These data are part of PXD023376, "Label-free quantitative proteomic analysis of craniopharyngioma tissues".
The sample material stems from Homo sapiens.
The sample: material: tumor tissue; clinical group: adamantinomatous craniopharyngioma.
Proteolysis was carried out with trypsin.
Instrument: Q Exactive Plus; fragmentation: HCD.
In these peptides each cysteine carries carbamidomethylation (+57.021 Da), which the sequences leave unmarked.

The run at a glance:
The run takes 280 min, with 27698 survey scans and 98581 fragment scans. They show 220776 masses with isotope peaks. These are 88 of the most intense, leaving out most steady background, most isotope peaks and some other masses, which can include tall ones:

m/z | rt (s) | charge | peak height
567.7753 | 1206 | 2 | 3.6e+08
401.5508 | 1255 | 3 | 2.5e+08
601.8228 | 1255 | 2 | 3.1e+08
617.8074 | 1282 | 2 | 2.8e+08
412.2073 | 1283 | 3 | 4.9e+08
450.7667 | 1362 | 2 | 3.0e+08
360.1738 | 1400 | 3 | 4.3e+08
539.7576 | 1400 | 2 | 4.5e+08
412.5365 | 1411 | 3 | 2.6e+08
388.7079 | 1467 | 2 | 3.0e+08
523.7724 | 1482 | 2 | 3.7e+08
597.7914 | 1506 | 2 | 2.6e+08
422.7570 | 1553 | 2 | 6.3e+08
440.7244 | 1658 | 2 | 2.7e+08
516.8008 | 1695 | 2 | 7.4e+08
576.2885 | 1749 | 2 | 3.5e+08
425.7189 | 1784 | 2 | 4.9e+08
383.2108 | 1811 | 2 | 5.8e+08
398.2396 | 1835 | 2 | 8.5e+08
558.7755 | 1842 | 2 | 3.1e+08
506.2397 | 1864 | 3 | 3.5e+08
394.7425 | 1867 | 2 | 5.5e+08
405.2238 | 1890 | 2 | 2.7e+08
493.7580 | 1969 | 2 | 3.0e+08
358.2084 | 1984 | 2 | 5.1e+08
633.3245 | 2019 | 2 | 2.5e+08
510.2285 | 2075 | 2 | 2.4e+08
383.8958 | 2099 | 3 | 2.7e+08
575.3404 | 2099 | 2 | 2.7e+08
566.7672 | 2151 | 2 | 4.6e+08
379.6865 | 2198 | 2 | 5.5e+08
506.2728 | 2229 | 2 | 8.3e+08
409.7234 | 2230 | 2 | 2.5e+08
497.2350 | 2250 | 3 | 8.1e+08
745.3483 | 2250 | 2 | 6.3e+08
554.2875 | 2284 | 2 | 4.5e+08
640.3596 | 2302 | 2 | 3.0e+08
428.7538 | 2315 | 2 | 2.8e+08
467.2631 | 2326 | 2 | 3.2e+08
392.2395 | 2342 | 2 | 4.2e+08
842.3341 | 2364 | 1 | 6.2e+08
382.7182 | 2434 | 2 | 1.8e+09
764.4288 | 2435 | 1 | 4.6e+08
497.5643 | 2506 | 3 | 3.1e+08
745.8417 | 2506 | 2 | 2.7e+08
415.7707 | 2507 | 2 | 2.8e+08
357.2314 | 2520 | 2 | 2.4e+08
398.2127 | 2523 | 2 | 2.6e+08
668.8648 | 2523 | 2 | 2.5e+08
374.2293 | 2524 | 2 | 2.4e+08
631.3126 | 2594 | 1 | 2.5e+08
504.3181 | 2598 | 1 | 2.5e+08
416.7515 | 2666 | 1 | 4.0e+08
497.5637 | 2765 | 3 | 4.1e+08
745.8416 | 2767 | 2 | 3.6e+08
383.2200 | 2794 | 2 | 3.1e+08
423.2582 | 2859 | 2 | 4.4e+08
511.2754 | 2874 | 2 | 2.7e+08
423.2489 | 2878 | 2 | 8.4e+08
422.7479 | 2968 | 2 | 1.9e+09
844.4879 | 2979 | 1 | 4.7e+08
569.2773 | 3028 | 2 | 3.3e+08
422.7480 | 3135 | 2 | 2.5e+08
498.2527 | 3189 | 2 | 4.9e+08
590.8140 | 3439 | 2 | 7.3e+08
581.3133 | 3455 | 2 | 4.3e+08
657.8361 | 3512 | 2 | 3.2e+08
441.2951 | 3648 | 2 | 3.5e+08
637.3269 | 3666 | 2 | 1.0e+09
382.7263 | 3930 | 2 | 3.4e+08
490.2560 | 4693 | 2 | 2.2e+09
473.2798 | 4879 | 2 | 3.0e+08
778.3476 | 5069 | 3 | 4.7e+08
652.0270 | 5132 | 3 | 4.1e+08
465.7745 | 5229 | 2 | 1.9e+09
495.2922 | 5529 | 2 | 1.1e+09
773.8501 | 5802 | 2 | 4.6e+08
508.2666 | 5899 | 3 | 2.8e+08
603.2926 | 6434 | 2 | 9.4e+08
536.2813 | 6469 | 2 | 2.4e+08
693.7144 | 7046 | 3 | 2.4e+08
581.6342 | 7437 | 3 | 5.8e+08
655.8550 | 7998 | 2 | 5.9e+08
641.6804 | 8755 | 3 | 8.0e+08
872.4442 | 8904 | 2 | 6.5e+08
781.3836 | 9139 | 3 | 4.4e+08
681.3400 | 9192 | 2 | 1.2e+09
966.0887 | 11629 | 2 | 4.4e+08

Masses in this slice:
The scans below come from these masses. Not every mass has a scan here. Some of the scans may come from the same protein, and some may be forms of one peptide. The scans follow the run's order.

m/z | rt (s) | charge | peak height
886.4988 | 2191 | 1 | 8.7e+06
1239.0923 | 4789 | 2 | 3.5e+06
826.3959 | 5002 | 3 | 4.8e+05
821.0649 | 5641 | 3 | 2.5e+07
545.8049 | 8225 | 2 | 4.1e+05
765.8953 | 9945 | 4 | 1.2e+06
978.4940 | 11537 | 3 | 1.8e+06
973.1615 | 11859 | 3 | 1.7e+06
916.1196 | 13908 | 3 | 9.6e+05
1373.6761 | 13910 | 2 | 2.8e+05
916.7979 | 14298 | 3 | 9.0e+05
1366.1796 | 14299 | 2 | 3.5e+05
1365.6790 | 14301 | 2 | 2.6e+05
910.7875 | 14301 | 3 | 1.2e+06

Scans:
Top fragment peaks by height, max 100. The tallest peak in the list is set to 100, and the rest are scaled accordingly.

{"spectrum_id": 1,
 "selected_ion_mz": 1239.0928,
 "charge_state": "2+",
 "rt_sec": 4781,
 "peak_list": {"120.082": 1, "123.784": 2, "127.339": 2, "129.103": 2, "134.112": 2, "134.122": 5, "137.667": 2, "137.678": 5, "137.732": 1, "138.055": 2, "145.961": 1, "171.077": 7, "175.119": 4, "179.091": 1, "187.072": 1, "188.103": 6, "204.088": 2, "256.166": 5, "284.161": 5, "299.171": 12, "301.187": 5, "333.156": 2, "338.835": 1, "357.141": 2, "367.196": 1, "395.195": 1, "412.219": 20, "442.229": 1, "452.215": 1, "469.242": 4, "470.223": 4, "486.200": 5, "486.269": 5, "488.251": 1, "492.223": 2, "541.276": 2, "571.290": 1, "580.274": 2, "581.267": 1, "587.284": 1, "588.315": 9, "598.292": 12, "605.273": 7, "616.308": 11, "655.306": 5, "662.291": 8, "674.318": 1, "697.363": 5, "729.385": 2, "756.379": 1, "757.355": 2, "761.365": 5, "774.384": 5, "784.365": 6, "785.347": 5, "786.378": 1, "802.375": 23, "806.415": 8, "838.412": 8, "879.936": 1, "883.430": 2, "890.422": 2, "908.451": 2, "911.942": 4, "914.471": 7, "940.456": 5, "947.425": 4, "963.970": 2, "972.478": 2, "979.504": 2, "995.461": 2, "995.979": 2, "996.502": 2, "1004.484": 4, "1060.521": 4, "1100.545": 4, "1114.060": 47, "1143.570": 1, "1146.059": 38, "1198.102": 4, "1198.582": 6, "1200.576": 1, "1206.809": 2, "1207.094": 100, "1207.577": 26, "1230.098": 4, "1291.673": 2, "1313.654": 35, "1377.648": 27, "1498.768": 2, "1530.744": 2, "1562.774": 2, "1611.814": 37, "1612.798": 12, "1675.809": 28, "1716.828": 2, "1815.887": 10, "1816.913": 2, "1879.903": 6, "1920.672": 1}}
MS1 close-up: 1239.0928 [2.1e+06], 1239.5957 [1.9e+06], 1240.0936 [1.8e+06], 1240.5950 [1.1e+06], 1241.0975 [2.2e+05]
Proposed sequence: GEP[Oxidation]GLQGFP[Oxidation]GKP[Oxidation]GFLGEVGP[Oxidation]P[Oxidation]GM[Oxidation]R
Assignment confidence: 0.75
Competing matches: another sequence or form [0.25]
Source protein: Collagen alpha-1(VIII) chain (COL8A1, P27658), if the peptide is right
Fragment assignments:
120.082: immonium F
175.119: y1
187.072: b2
284.161: internal-P[Oxidation]GL
299.171: internal-GLQ
333.156: internal-QGF
357.141: b4
412.219: internal-P[Oxidation]GLQ
442.229: a5
452.215: b5-18
469.242: internal-P[Oxidation]GLQG
470.223: b5
488.251: internal-P[Oxidation]GFLG
492.223: y4
541.276: y5-64
580.274: b6-18
598.292: y6-64
605.273: y5
616.308: internal-P[Oxidation]GLQGF
655.306: b7
662.291: y6
697.363: y7-64
761.365: y7
774.384: a8
784.365: b8-18
785.347: b8-17
802.375: b8
806.415: y16-64^2+
838.412: y16^2+
883.430: y9-64
908.451: b18^2+
911.942: y17^2+
940.456: y18^2+
947.425: y9
995.979: y19-17^2+
1004.484: y19^2+
1060.521: y10
1100.545: b11
1114.060: y22-64^2+
1146.059: y22^2+
1207.094: p-64^2+
1207.577: y11
1230.098: p-18^2+
1313.654: y13-64
1377.648: y13
1498.768: y15-64
1530.744: b15
1562.774: y15
1611.814: y16-64
1675.809: y16
1716.828: b17
1815.887: b18
1879.903: y18

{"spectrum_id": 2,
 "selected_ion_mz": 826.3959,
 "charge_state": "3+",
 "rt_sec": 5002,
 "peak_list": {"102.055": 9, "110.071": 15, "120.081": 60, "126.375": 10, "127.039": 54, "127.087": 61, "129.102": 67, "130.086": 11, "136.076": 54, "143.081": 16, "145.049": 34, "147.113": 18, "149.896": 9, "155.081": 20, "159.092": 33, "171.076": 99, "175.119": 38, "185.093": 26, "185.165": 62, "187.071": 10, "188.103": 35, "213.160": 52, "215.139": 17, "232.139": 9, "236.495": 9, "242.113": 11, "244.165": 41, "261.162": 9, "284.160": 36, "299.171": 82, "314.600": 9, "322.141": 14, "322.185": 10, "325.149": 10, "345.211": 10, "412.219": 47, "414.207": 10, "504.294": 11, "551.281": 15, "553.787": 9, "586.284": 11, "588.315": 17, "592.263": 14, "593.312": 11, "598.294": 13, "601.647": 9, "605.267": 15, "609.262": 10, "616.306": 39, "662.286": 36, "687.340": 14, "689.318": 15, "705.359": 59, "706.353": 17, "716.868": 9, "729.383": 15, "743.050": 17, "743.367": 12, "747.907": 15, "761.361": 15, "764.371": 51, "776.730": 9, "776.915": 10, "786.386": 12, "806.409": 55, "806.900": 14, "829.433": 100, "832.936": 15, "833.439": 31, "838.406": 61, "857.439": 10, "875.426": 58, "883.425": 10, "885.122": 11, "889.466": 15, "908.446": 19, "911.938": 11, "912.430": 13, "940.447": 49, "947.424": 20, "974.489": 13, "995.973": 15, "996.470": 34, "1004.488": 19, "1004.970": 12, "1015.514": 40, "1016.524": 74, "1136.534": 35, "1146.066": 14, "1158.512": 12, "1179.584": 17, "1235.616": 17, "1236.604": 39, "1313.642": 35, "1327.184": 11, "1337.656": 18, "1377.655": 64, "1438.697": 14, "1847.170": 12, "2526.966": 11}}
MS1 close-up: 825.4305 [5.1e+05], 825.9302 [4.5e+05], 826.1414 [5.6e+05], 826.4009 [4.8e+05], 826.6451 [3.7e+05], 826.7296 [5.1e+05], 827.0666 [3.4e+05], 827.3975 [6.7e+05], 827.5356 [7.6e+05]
Proposed sequence: GEP[Oxidation]GLQGFP[Oxidation]GKP[Oxidation]GFLGEVGP[Oxidation]P[Oxidation]GM[Oxidation]R
Assignment confidence: 0.40
Competing matches: another sequence or form [0.60]
Source protein: Collagen alpha-1(VIII) chain (COL8A1, P27658), if the peptide is right
Fragment assignments:
102.055: immonium E
120.081: immonium F
175.119: y1
187.071: b2
598.294: b6
605.267: y5
662.286: y6
689.318: y13^2+
761.361: y7
764.371: y22^3+
806.409: y16-64^2+
838.406: y16^2+
883.425: y9-64
908.446: b18^2+
911.938: y17^2+
940.447: y18^2+
947.424: y9
995.973: y19-17^2+
996.470: y19-17^2+ iso1
1004.488: y19^2+
1146.066: y22^2+
1313.642: y13-64
1377.655: y13

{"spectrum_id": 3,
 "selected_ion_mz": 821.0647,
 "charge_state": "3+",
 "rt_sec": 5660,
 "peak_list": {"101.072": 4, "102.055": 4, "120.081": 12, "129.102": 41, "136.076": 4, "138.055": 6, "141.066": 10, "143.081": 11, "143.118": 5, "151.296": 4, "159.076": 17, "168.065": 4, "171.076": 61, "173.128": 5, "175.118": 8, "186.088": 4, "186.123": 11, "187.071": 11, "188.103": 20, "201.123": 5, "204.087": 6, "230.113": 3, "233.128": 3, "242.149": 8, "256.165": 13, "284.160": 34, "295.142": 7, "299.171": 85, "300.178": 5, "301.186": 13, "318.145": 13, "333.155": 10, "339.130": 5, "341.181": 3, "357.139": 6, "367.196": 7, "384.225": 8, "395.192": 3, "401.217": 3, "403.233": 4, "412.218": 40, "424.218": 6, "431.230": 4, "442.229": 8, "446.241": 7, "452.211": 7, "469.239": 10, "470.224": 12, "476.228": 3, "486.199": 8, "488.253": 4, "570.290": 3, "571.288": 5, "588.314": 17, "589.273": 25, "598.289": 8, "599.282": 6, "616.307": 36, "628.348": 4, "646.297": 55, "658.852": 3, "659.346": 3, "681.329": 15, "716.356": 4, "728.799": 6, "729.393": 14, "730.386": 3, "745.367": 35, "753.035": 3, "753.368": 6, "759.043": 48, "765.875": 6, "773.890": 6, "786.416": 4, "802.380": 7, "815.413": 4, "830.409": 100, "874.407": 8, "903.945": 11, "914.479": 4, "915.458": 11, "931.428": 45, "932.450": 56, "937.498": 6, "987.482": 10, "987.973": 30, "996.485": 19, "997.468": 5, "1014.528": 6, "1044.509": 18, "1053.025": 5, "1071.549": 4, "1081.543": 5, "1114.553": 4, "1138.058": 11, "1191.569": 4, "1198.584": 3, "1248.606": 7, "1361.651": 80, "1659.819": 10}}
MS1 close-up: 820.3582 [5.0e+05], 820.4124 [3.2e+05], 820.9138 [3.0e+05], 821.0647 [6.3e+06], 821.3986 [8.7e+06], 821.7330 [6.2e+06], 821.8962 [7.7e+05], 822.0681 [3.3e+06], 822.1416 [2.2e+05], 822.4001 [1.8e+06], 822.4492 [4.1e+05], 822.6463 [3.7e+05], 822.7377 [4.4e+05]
Proposed sequence: GEP[Oxidation]GLQGFP[Oxidation]GKP[Oxidation]GFLGEVGP[Oxidation]P[Oxidation]GMR
Assignment confidence: 0.55
Competing matches: GEP[Oxidation]GLQGFP[Oxidation]GKP[Oxidation]GFLGEVGP[Oxidation]PGM[Oxidation]R [0.10]; GEP[Oxidation]GLQGFP[Oxidation]GKP[Oxidation]GFLGEVGPP[Oxidation]GM[Oxidation]R [0.10]; another sequence or form [0.25]
Source protein: Collagen alpha-1(VIII) chain (COL8A1, P27658), if the peptide is right
Fragment assignments under the best match:
101.072: immonium Q
102.055: immonium E
120.081: immonium F
143.081: internal-P[Oxidation]G-28
159.076: a2
171.076: internal-P[Oxidation]G
175.118: y1
186.088: internal-QG
186.123: internal-GK
187.071: b2
242.149: internal-LQ
284.160: internal-P[Oxidation]GL
295.142: y5^2+
299.171: internal-GLQ
318.145: internal-GFP[Oxidation]
333.155: internal-QGF
339.130: b4-18
357.139: b4
412.218: internal-P[Oxidation]GLQ
431.230: internal-P[Oxidation]GFL
442.229: a5
446.241: internal-LQGF
452.211: b5-18
469.239: internal-P[Oxidation]GLQG
470.224: b5
476.228: y4
488.253: internal-P[Oxidation]GFLG
570.290: a6
589.273: y5
598.289: b6
616.307: internal-P[Oxidation]GLQGF
646.297: y6
681.329: y13^2+
745.367: y7
759.043: y22^3+
765.875: b15^2+
773.890: y15^2+
802.380: b8
830.409: y16^2+
874.407: y8
903.945: y17^2+
931.428: y9
932.450: y18^2+
987.482: y19-18^2+
987.973: y19-17^2+
996.485: y19^2+
1044.509: y10
1053.025: y20^2+
1081.543: y21^2+
1138.058: y22^2+
1191.569: y11
1248.606: y12
1361.651: y13
1659.819: y16

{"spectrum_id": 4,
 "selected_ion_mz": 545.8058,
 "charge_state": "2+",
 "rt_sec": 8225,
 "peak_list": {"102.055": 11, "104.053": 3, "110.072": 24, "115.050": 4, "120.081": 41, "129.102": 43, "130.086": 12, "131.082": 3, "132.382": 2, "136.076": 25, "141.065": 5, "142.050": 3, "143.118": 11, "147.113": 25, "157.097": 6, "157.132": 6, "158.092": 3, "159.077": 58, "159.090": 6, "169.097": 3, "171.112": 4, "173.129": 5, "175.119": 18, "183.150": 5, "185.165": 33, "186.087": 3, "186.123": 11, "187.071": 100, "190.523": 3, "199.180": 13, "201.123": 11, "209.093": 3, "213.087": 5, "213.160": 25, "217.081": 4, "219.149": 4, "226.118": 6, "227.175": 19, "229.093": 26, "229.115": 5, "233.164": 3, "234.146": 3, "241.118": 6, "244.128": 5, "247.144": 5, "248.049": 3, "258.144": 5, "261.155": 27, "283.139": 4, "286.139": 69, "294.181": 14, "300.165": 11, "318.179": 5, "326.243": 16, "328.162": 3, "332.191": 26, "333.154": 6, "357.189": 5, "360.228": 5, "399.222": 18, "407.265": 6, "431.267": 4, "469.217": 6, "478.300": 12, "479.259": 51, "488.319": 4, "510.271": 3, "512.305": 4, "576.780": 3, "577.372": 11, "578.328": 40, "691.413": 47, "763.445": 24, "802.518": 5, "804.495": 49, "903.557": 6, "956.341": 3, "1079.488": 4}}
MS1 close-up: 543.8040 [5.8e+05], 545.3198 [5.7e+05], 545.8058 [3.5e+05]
Proposed sequence: GGNVWVALFK
Assignment confidence: 0.99
Competing matches: none close
Source protein: Collagen alpha-1(VIII) chain (COL8A1, P27658)
Fragment assignments:
115.050: b2
120.081: immonium F
129.102: y1-18
130.086: y1-17
147.113: y1
159.090: immonium W
229.093: b3
294.181: y2
300.165: a4
328.162: b4
407.265: y3
478.300: y4
577.372: y5
763.445: y6

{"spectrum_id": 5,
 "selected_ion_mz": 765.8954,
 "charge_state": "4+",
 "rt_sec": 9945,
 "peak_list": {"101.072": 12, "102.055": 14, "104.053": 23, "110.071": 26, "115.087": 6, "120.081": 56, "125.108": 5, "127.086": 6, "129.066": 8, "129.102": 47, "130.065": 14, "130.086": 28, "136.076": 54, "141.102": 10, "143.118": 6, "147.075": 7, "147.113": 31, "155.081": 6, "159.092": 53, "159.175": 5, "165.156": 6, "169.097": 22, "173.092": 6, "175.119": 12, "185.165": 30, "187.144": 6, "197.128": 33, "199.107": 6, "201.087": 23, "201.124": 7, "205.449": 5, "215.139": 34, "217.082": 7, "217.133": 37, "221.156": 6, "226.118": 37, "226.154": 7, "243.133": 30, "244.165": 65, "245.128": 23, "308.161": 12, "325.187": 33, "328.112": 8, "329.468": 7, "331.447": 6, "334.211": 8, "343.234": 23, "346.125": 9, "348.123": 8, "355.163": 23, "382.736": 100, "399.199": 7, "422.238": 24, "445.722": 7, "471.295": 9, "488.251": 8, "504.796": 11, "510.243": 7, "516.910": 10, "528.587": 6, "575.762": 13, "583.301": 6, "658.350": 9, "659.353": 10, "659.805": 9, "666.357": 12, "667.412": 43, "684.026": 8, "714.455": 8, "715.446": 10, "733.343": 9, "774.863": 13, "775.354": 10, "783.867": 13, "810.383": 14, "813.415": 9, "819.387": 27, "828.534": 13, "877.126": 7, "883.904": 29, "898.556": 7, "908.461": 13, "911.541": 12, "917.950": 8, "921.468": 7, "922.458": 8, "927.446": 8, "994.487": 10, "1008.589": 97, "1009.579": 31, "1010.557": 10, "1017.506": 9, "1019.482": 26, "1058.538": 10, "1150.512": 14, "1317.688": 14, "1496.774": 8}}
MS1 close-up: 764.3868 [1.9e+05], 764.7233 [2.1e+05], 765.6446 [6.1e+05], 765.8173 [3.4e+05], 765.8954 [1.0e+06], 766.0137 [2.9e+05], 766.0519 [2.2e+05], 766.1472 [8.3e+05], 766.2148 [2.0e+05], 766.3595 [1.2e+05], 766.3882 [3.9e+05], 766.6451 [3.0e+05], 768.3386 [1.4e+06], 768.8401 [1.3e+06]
Proposed sequence: KGKN[Deamidated]GGPAYEM[Oxidation]PAFTAELTAPFPPVGAPVK isolated at M+1
Assignment confidence: 0.90
Competing matches: none close
Source protein: Collagen alpha-1(VIII) chain (COL8A1, P27658)
Fragment assignments:
102.055: immonium E
104.053: immonium M
120.081: immonium F
129.102: y1-18
130.086: y1-17
136.076: immonium Y
147.113: y1
169.097: b2-17
226.118: internal-GPA
325.187: internal-PVGA
334.211: y7^2+
343.234: y3
382.736: y8^2+
422.238: internal-PPVGA
471.295: y5
488.251: internal-PAFTA
504.796: y10^2+
575.762: b11^2+
659.805: b13^2+
667.412: y7
733.343: b14^2+
774.863: b15-18^2+
775.354: b15-17^2+
783.867: b15^2+
810.383: b16-18^2+
819.387: b16^2+
883.904: b17^2+
911.541: y9
1008.589: y10
1150.512: b11

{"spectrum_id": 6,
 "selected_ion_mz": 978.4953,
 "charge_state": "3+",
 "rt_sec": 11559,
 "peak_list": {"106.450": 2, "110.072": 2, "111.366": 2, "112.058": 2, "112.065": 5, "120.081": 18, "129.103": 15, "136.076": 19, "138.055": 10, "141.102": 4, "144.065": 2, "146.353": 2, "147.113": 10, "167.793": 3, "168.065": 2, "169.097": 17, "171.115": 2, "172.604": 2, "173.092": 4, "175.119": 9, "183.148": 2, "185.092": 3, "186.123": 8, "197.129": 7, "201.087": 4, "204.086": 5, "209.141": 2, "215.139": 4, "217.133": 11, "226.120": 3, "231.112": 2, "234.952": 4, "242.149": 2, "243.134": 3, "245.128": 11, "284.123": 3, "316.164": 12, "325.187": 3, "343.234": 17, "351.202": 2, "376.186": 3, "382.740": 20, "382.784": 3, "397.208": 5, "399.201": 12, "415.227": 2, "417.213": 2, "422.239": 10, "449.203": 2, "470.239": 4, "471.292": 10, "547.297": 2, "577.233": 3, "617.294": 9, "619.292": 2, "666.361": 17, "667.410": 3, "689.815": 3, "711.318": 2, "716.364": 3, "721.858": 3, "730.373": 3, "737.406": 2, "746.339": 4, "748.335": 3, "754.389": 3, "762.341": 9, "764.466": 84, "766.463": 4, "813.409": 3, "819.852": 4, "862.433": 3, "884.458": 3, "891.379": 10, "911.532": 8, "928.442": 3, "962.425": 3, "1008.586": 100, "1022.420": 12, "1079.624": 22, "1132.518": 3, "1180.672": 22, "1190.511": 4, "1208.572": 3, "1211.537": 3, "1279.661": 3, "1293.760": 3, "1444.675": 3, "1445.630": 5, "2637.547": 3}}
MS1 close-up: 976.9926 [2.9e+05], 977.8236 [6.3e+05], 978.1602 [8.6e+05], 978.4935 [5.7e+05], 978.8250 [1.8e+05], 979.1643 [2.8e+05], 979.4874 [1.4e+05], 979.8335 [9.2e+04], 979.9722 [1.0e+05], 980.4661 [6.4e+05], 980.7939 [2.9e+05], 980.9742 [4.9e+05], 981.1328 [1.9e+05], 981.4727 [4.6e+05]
Proposed sequence: GKN[Deamidated]GGPAYEM[Oxidation]PAFTAELTAPFPPVGAPVK isolated at M+2
Assignment confidence: 0.90
Competing matches: none close
Source protein: Collagen alpha-1(VIII) chain (COL8A1, P27658)
Fragment assignments:
120.081: immonium F
129.103: y1-18
136.076: immonium Y
147.113: y1
169.097: b2-17
173.092: internal-TA
186.123: b2
197.129: internal-PV
201.087: internal-AE
215.139: internal-LT
217.133: internal-PF-28
226.120: internal-GPA
243.134: internal-EL
245.128: internal-PF
284.123: b3-17
316.164: internal-PAF
325.187: internal-PVGA
343.234: y3
351.202: internal-PPVG
382.740: y8^2+
417.213: internal-PAFT
422.239: internal-PPVGA
449.203: internal-FTAE
471.292: y5
617.294: internal-PAFTAE
667.410: y7
746.339: b8
764.466: y8
819.852: b16^2+
911.532: y9
1008.586: y10
1022.420: b10
1079.624: y11
1180.672: y12
1190.511: b12
1293.760: y13

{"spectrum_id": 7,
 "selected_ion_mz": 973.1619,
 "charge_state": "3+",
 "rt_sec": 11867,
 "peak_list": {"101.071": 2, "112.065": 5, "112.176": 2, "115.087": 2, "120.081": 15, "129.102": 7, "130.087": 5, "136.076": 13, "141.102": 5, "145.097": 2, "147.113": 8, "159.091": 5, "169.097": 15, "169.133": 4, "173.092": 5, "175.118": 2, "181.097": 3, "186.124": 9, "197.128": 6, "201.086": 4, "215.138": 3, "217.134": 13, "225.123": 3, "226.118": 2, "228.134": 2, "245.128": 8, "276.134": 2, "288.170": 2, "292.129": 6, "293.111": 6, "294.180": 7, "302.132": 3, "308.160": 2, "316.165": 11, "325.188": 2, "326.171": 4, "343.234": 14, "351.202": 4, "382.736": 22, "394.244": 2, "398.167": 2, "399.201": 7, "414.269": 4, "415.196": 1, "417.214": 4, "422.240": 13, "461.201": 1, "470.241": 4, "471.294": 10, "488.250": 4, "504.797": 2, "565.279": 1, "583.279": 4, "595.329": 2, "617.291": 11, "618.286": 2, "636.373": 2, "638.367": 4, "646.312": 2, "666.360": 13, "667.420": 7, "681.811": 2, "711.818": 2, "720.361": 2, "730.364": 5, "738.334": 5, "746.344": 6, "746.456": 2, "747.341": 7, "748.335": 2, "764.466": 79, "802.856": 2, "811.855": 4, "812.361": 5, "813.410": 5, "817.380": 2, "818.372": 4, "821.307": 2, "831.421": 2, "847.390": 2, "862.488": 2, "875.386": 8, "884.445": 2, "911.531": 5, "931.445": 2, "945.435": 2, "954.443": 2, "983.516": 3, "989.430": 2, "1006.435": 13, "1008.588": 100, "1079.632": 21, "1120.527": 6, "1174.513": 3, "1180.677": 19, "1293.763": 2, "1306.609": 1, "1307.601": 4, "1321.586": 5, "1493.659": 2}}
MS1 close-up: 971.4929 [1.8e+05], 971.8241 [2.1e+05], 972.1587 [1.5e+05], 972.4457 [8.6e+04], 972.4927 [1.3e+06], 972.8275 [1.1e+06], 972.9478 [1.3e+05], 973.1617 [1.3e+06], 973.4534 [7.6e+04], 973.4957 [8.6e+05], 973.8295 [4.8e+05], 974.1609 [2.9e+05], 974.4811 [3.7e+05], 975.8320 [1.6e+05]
Proposed sequence: GKN[Deamidated]GGPAYEMPAFTAELTAPFPPVGAPVK isolated at M+2
Assignment confidence: 0.90
Competing matches: none close
Source protein: Collagen alpha-1(VIII) chain (COL8A1, P27658)
Fragment assignments:
120.081: immonium F
129.102: y1-18
130.087: y1-17
136.076: immonium Y
145.097: internal-TA-28
147.113: y1
169.097: b2-17
169.133: internal-PV-28
173.092: internal-TA
186.124: b2
197.128: internal-PV
201.086: internal-AE
215.138: internal-LT
217.134: internal-PF-28
226.118: internal-GPA
228.134: internal-VGA
245.128: internal-PF
293.111: internal-YE
294.180: internal-PPV
302.132: internal-TAE
316.165: internal-PAF
325.188: internal-PVGA
343.234: y3
351.202: internal-PPVG
382.736: y8^2+
398.167: b5-17
414.269: y4
415.196: b5
417.214: internal-PAFT
422.240: internal-PPVGA
461.201: internal-PAYE
471.294: y5
488.250: internal-PAFTA
504.797: y10^2+
565.279: b7-18
583.279: b7
617.291: internal-PAFTAE
638.367: y13-18^2+
667.420: y7
711.818: b14^2+
738.334: b15-18^2+
746.344: b8
747.341: b15^2+
764.466: y8
802.856: b16-18^2+
811.855: b16^2+
812.361: b16^2+ iso1
847.390: a9
862.488: y17-18^2+
875.386: b9
911.531: y9
945.435: b19-18^2+
954.443: b19^2+
1006.435: b10
1008.588: y10
1079.632: y11
1174.513: b12
1180.677: y12
1293.763: y13
1321.586: b13
1493.659: b15

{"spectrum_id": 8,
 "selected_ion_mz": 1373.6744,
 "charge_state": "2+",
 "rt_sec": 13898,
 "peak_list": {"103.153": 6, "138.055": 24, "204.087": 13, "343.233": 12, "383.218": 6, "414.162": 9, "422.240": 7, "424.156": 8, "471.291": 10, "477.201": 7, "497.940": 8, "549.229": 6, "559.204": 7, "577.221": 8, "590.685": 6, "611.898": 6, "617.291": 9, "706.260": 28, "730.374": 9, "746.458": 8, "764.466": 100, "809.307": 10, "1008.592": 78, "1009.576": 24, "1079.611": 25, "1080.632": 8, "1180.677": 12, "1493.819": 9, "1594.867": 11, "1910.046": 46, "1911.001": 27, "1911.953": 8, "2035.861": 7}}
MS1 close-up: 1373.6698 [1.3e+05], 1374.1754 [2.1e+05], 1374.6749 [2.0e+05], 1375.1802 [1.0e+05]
Proposed sequence: N[Deamidated]GGPAYEM[Oxidation]PAFTAELTAPFPPVGAPVK
Assignment confidence: 0.85
Competing matches: another sequence or form [0.15]
Source protein: Collagen alpha-1(VIII) chain (COL8A1, P27658)
Fragment assignments:
343.233: y3
422.240: internal-PPVGA
471.291: y5
617.291: internal-PAFTAE
764.466: y8
1008.592: y10
1079.611: y11
1180.677: y12
1493.819: y15
1594.867: y16
1910.046: y19

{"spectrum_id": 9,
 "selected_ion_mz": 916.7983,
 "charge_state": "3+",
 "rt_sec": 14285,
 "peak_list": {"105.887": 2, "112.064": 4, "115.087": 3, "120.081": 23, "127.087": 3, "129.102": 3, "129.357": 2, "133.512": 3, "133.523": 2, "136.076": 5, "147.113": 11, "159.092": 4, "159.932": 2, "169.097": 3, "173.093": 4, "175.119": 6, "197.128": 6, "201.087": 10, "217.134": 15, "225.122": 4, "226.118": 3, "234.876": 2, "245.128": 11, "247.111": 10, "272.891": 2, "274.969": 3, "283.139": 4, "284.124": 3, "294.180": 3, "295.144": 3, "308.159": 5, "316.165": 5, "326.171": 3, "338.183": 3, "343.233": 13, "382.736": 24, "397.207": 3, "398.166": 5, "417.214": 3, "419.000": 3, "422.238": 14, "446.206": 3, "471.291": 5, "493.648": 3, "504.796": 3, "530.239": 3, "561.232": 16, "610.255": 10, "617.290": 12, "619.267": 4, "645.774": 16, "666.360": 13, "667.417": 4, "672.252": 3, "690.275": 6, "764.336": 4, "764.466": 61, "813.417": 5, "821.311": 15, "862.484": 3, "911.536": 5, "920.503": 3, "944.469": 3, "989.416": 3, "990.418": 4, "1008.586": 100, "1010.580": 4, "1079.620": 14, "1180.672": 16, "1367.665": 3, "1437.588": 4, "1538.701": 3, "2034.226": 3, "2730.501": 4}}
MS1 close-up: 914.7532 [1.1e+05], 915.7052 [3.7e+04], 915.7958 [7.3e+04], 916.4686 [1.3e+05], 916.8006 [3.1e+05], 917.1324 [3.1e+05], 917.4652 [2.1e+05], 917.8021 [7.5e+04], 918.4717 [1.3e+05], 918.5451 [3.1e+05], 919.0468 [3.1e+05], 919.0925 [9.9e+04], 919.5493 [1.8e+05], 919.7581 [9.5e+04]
Proposed sequence: N[Deamidated]GGPAYEM[Oxidation]PAFTAELTAPFPPVGAPVK isolated at M+2
Assignment confidence: 0.90
Competing matches: none close
Source protein: Collagen alpha-1(VIII) chain (COL8A1, P27658)
Fragment assignments:
120.081: immonium F
129.102: y1-18
136.076: immonium Y
147.113: y1
169.097: internal-PA
173.093: internal-TA
197.128: internal-PV
201.087: internal-AE
217.134: internal-PF-28
226.118: internal-GPA
245.128: internal-PF
283.139: internal-GGPA
294.180: internal-PPV
316.165: internal-PAF
343.233: y3
382.736: y8^2+
398.166: b5
417.214: internal-PAFT
422.238: internal-PPVGA
471.291: y5
504.796: y10^2+
561.232: b6
617.290: internal-PAFTAE
667.417: y7
690.275: b7
764.466: y8
911.536: y9
1008.586: y10
1079.620: y11
1180.672: y12

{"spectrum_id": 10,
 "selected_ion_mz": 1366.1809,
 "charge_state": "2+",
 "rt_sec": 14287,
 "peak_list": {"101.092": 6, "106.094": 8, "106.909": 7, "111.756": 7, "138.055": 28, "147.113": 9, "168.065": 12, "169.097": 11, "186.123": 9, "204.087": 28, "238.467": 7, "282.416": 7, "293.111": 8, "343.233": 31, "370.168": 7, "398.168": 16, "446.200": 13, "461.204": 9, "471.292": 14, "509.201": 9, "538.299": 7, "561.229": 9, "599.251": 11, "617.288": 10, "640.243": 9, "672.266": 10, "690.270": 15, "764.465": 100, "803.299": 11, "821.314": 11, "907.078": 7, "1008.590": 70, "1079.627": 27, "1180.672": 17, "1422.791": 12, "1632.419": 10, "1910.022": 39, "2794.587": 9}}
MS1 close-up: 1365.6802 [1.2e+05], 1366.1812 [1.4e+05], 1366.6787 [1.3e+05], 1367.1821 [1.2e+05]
Proposed sequence: N[Deamidated]GGPAYEMPAFTAELTAPFPPVGAPVK isolated at M+1
Assignment confidence: 0.90
Competing matches: none close
Source protein: Collagen alpha-1(VIII) chain (COL8A1, P27658)
Fragment assignments:
147.113: y1
169.097: internal-PA
293.111: internal-YE
343.233: y3
398.168: b5
461.204: internal-PAYE
471.292: y5
538.299: internal-PFPPV
561.229: b6
617.288: internal-PAFTAE
672.266: b7-18
690.270: b7
764.465: y8
803.299: b8-18
821.314: b8
1008.590: y10
1079.627: y11
1180.672: y12
1422.791: y14
1910.022: y19

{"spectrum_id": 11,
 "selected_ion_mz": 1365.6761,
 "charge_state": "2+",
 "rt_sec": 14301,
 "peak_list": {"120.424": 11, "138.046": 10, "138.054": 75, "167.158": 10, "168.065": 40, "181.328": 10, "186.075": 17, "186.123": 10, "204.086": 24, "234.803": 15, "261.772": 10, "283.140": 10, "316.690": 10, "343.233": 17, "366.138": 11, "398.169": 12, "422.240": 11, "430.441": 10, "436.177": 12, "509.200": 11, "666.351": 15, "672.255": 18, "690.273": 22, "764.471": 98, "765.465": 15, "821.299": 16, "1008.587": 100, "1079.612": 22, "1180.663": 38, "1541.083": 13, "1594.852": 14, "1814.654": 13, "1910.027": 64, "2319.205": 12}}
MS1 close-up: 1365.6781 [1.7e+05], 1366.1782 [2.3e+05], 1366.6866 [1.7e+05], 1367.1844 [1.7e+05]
Compared with scan 8, the neutral mass is about 16.00 Da lighter. The peaks in common include scan 8's y3, y8, y10, y11, y12 and y19.
Proposed sequence: N[Deamidated]GGPAYEMPAFTAELTAPFPPVGAPVK
Assignment confidence: 0.85
Competing matches: another sequence or form [0.15]
Source protein: Collagen alpha-1(VIII) chain (COL8A1, P27658)
Fragment assignments:
283.140: internal-GGPA
343.233: y3
398.169: b5
422.240: internal-PPVGA
672.255: b7-18
690.273: b7
764.471: y8
821.299: b8
1008.587: y10
1079.612: y11
1180.663: y12
1910.027: y19

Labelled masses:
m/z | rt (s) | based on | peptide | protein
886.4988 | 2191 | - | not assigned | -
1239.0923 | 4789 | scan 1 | GEP[Oxidation]GLQGFP[Oxidation]GKP[Oxidation]GFLGEVGP[Oxidation]P[Oxidation]GM[Oxidation]R (uncertain) | COL8A1, if the peptide is right
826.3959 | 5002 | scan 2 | GEP[Oxidation]GLQGFP[Oxidation]GKP[Oxidation]GFLGEVGP[Oxidation]P[Oxidation]GM[Oxidation]R (only a guess) | COL8A1, if the peptide is right
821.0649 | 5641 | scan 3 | GEP[Oxidation]GLQGFP[Oxidation]GKP[Oxidation]GFLGEVGP[Oxidation]P[Oxidation]GMR (uncertain) | COL8A1, if the peptide is right
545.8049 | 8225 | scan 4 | GGNVWVALFK | COL8A1
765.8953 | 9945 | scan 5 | KGKN[Deamidated]GGPAYEM[Oxidation]PAFTAELTAPFPPVGAPVK isolated at M+1 | COL8A1
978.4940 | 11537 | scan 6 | GKN[Deamidated]GGPAYEM[Oxidation]PAFTAELTAPFPPVGAPVK isolated at M+2 | COL8A1
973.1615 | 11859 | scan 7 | GKN[Deamidated]GGPAYEMPAFTAELTAPFPPVGAPVK isolated at M+2 | COL8A1
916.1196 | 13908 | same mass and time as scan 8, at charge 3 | N[Deamidated]GGPAYEM[Oxidation]PAFTAELTAPFPPVGAPVK | COL8A1
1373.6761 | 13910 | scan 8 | N[Deamidated]GGPAYEM[Oxidation]PAFTAELTAPFPPVGAPVK | COL8A1
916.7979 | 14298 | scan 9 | N[Deamidated]GGPAYEM[Oxidation]PAFTAELTAPFPPVGAPVK isolated at M+2 | COL8A1
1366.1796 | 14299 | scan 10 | N[Deamidated]GGPAYEMPAFTAELTAPFPPVGAPVK isolated at M+1 | COL8A1
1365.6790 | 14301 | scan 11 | N[Deamidated]GGPAYEMPAFTAELTAPFPPVGAPVK | COL8A1
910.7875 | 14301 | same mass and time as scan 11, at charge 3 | N[Deamidated]GGPAYEMPAFTAELTAPFPPVGAPVK | COL8A1

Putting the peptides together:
- Scans 4, 5, 6, 7, 8, 9, 10 and 11: 4 peptides of Collagen alpha-1(VIII) chain (COL8A1, P27658). These scans cover residues 605-634 and 671-680 of its 744 residues. Scans 1, 2 and 3 may belong here too.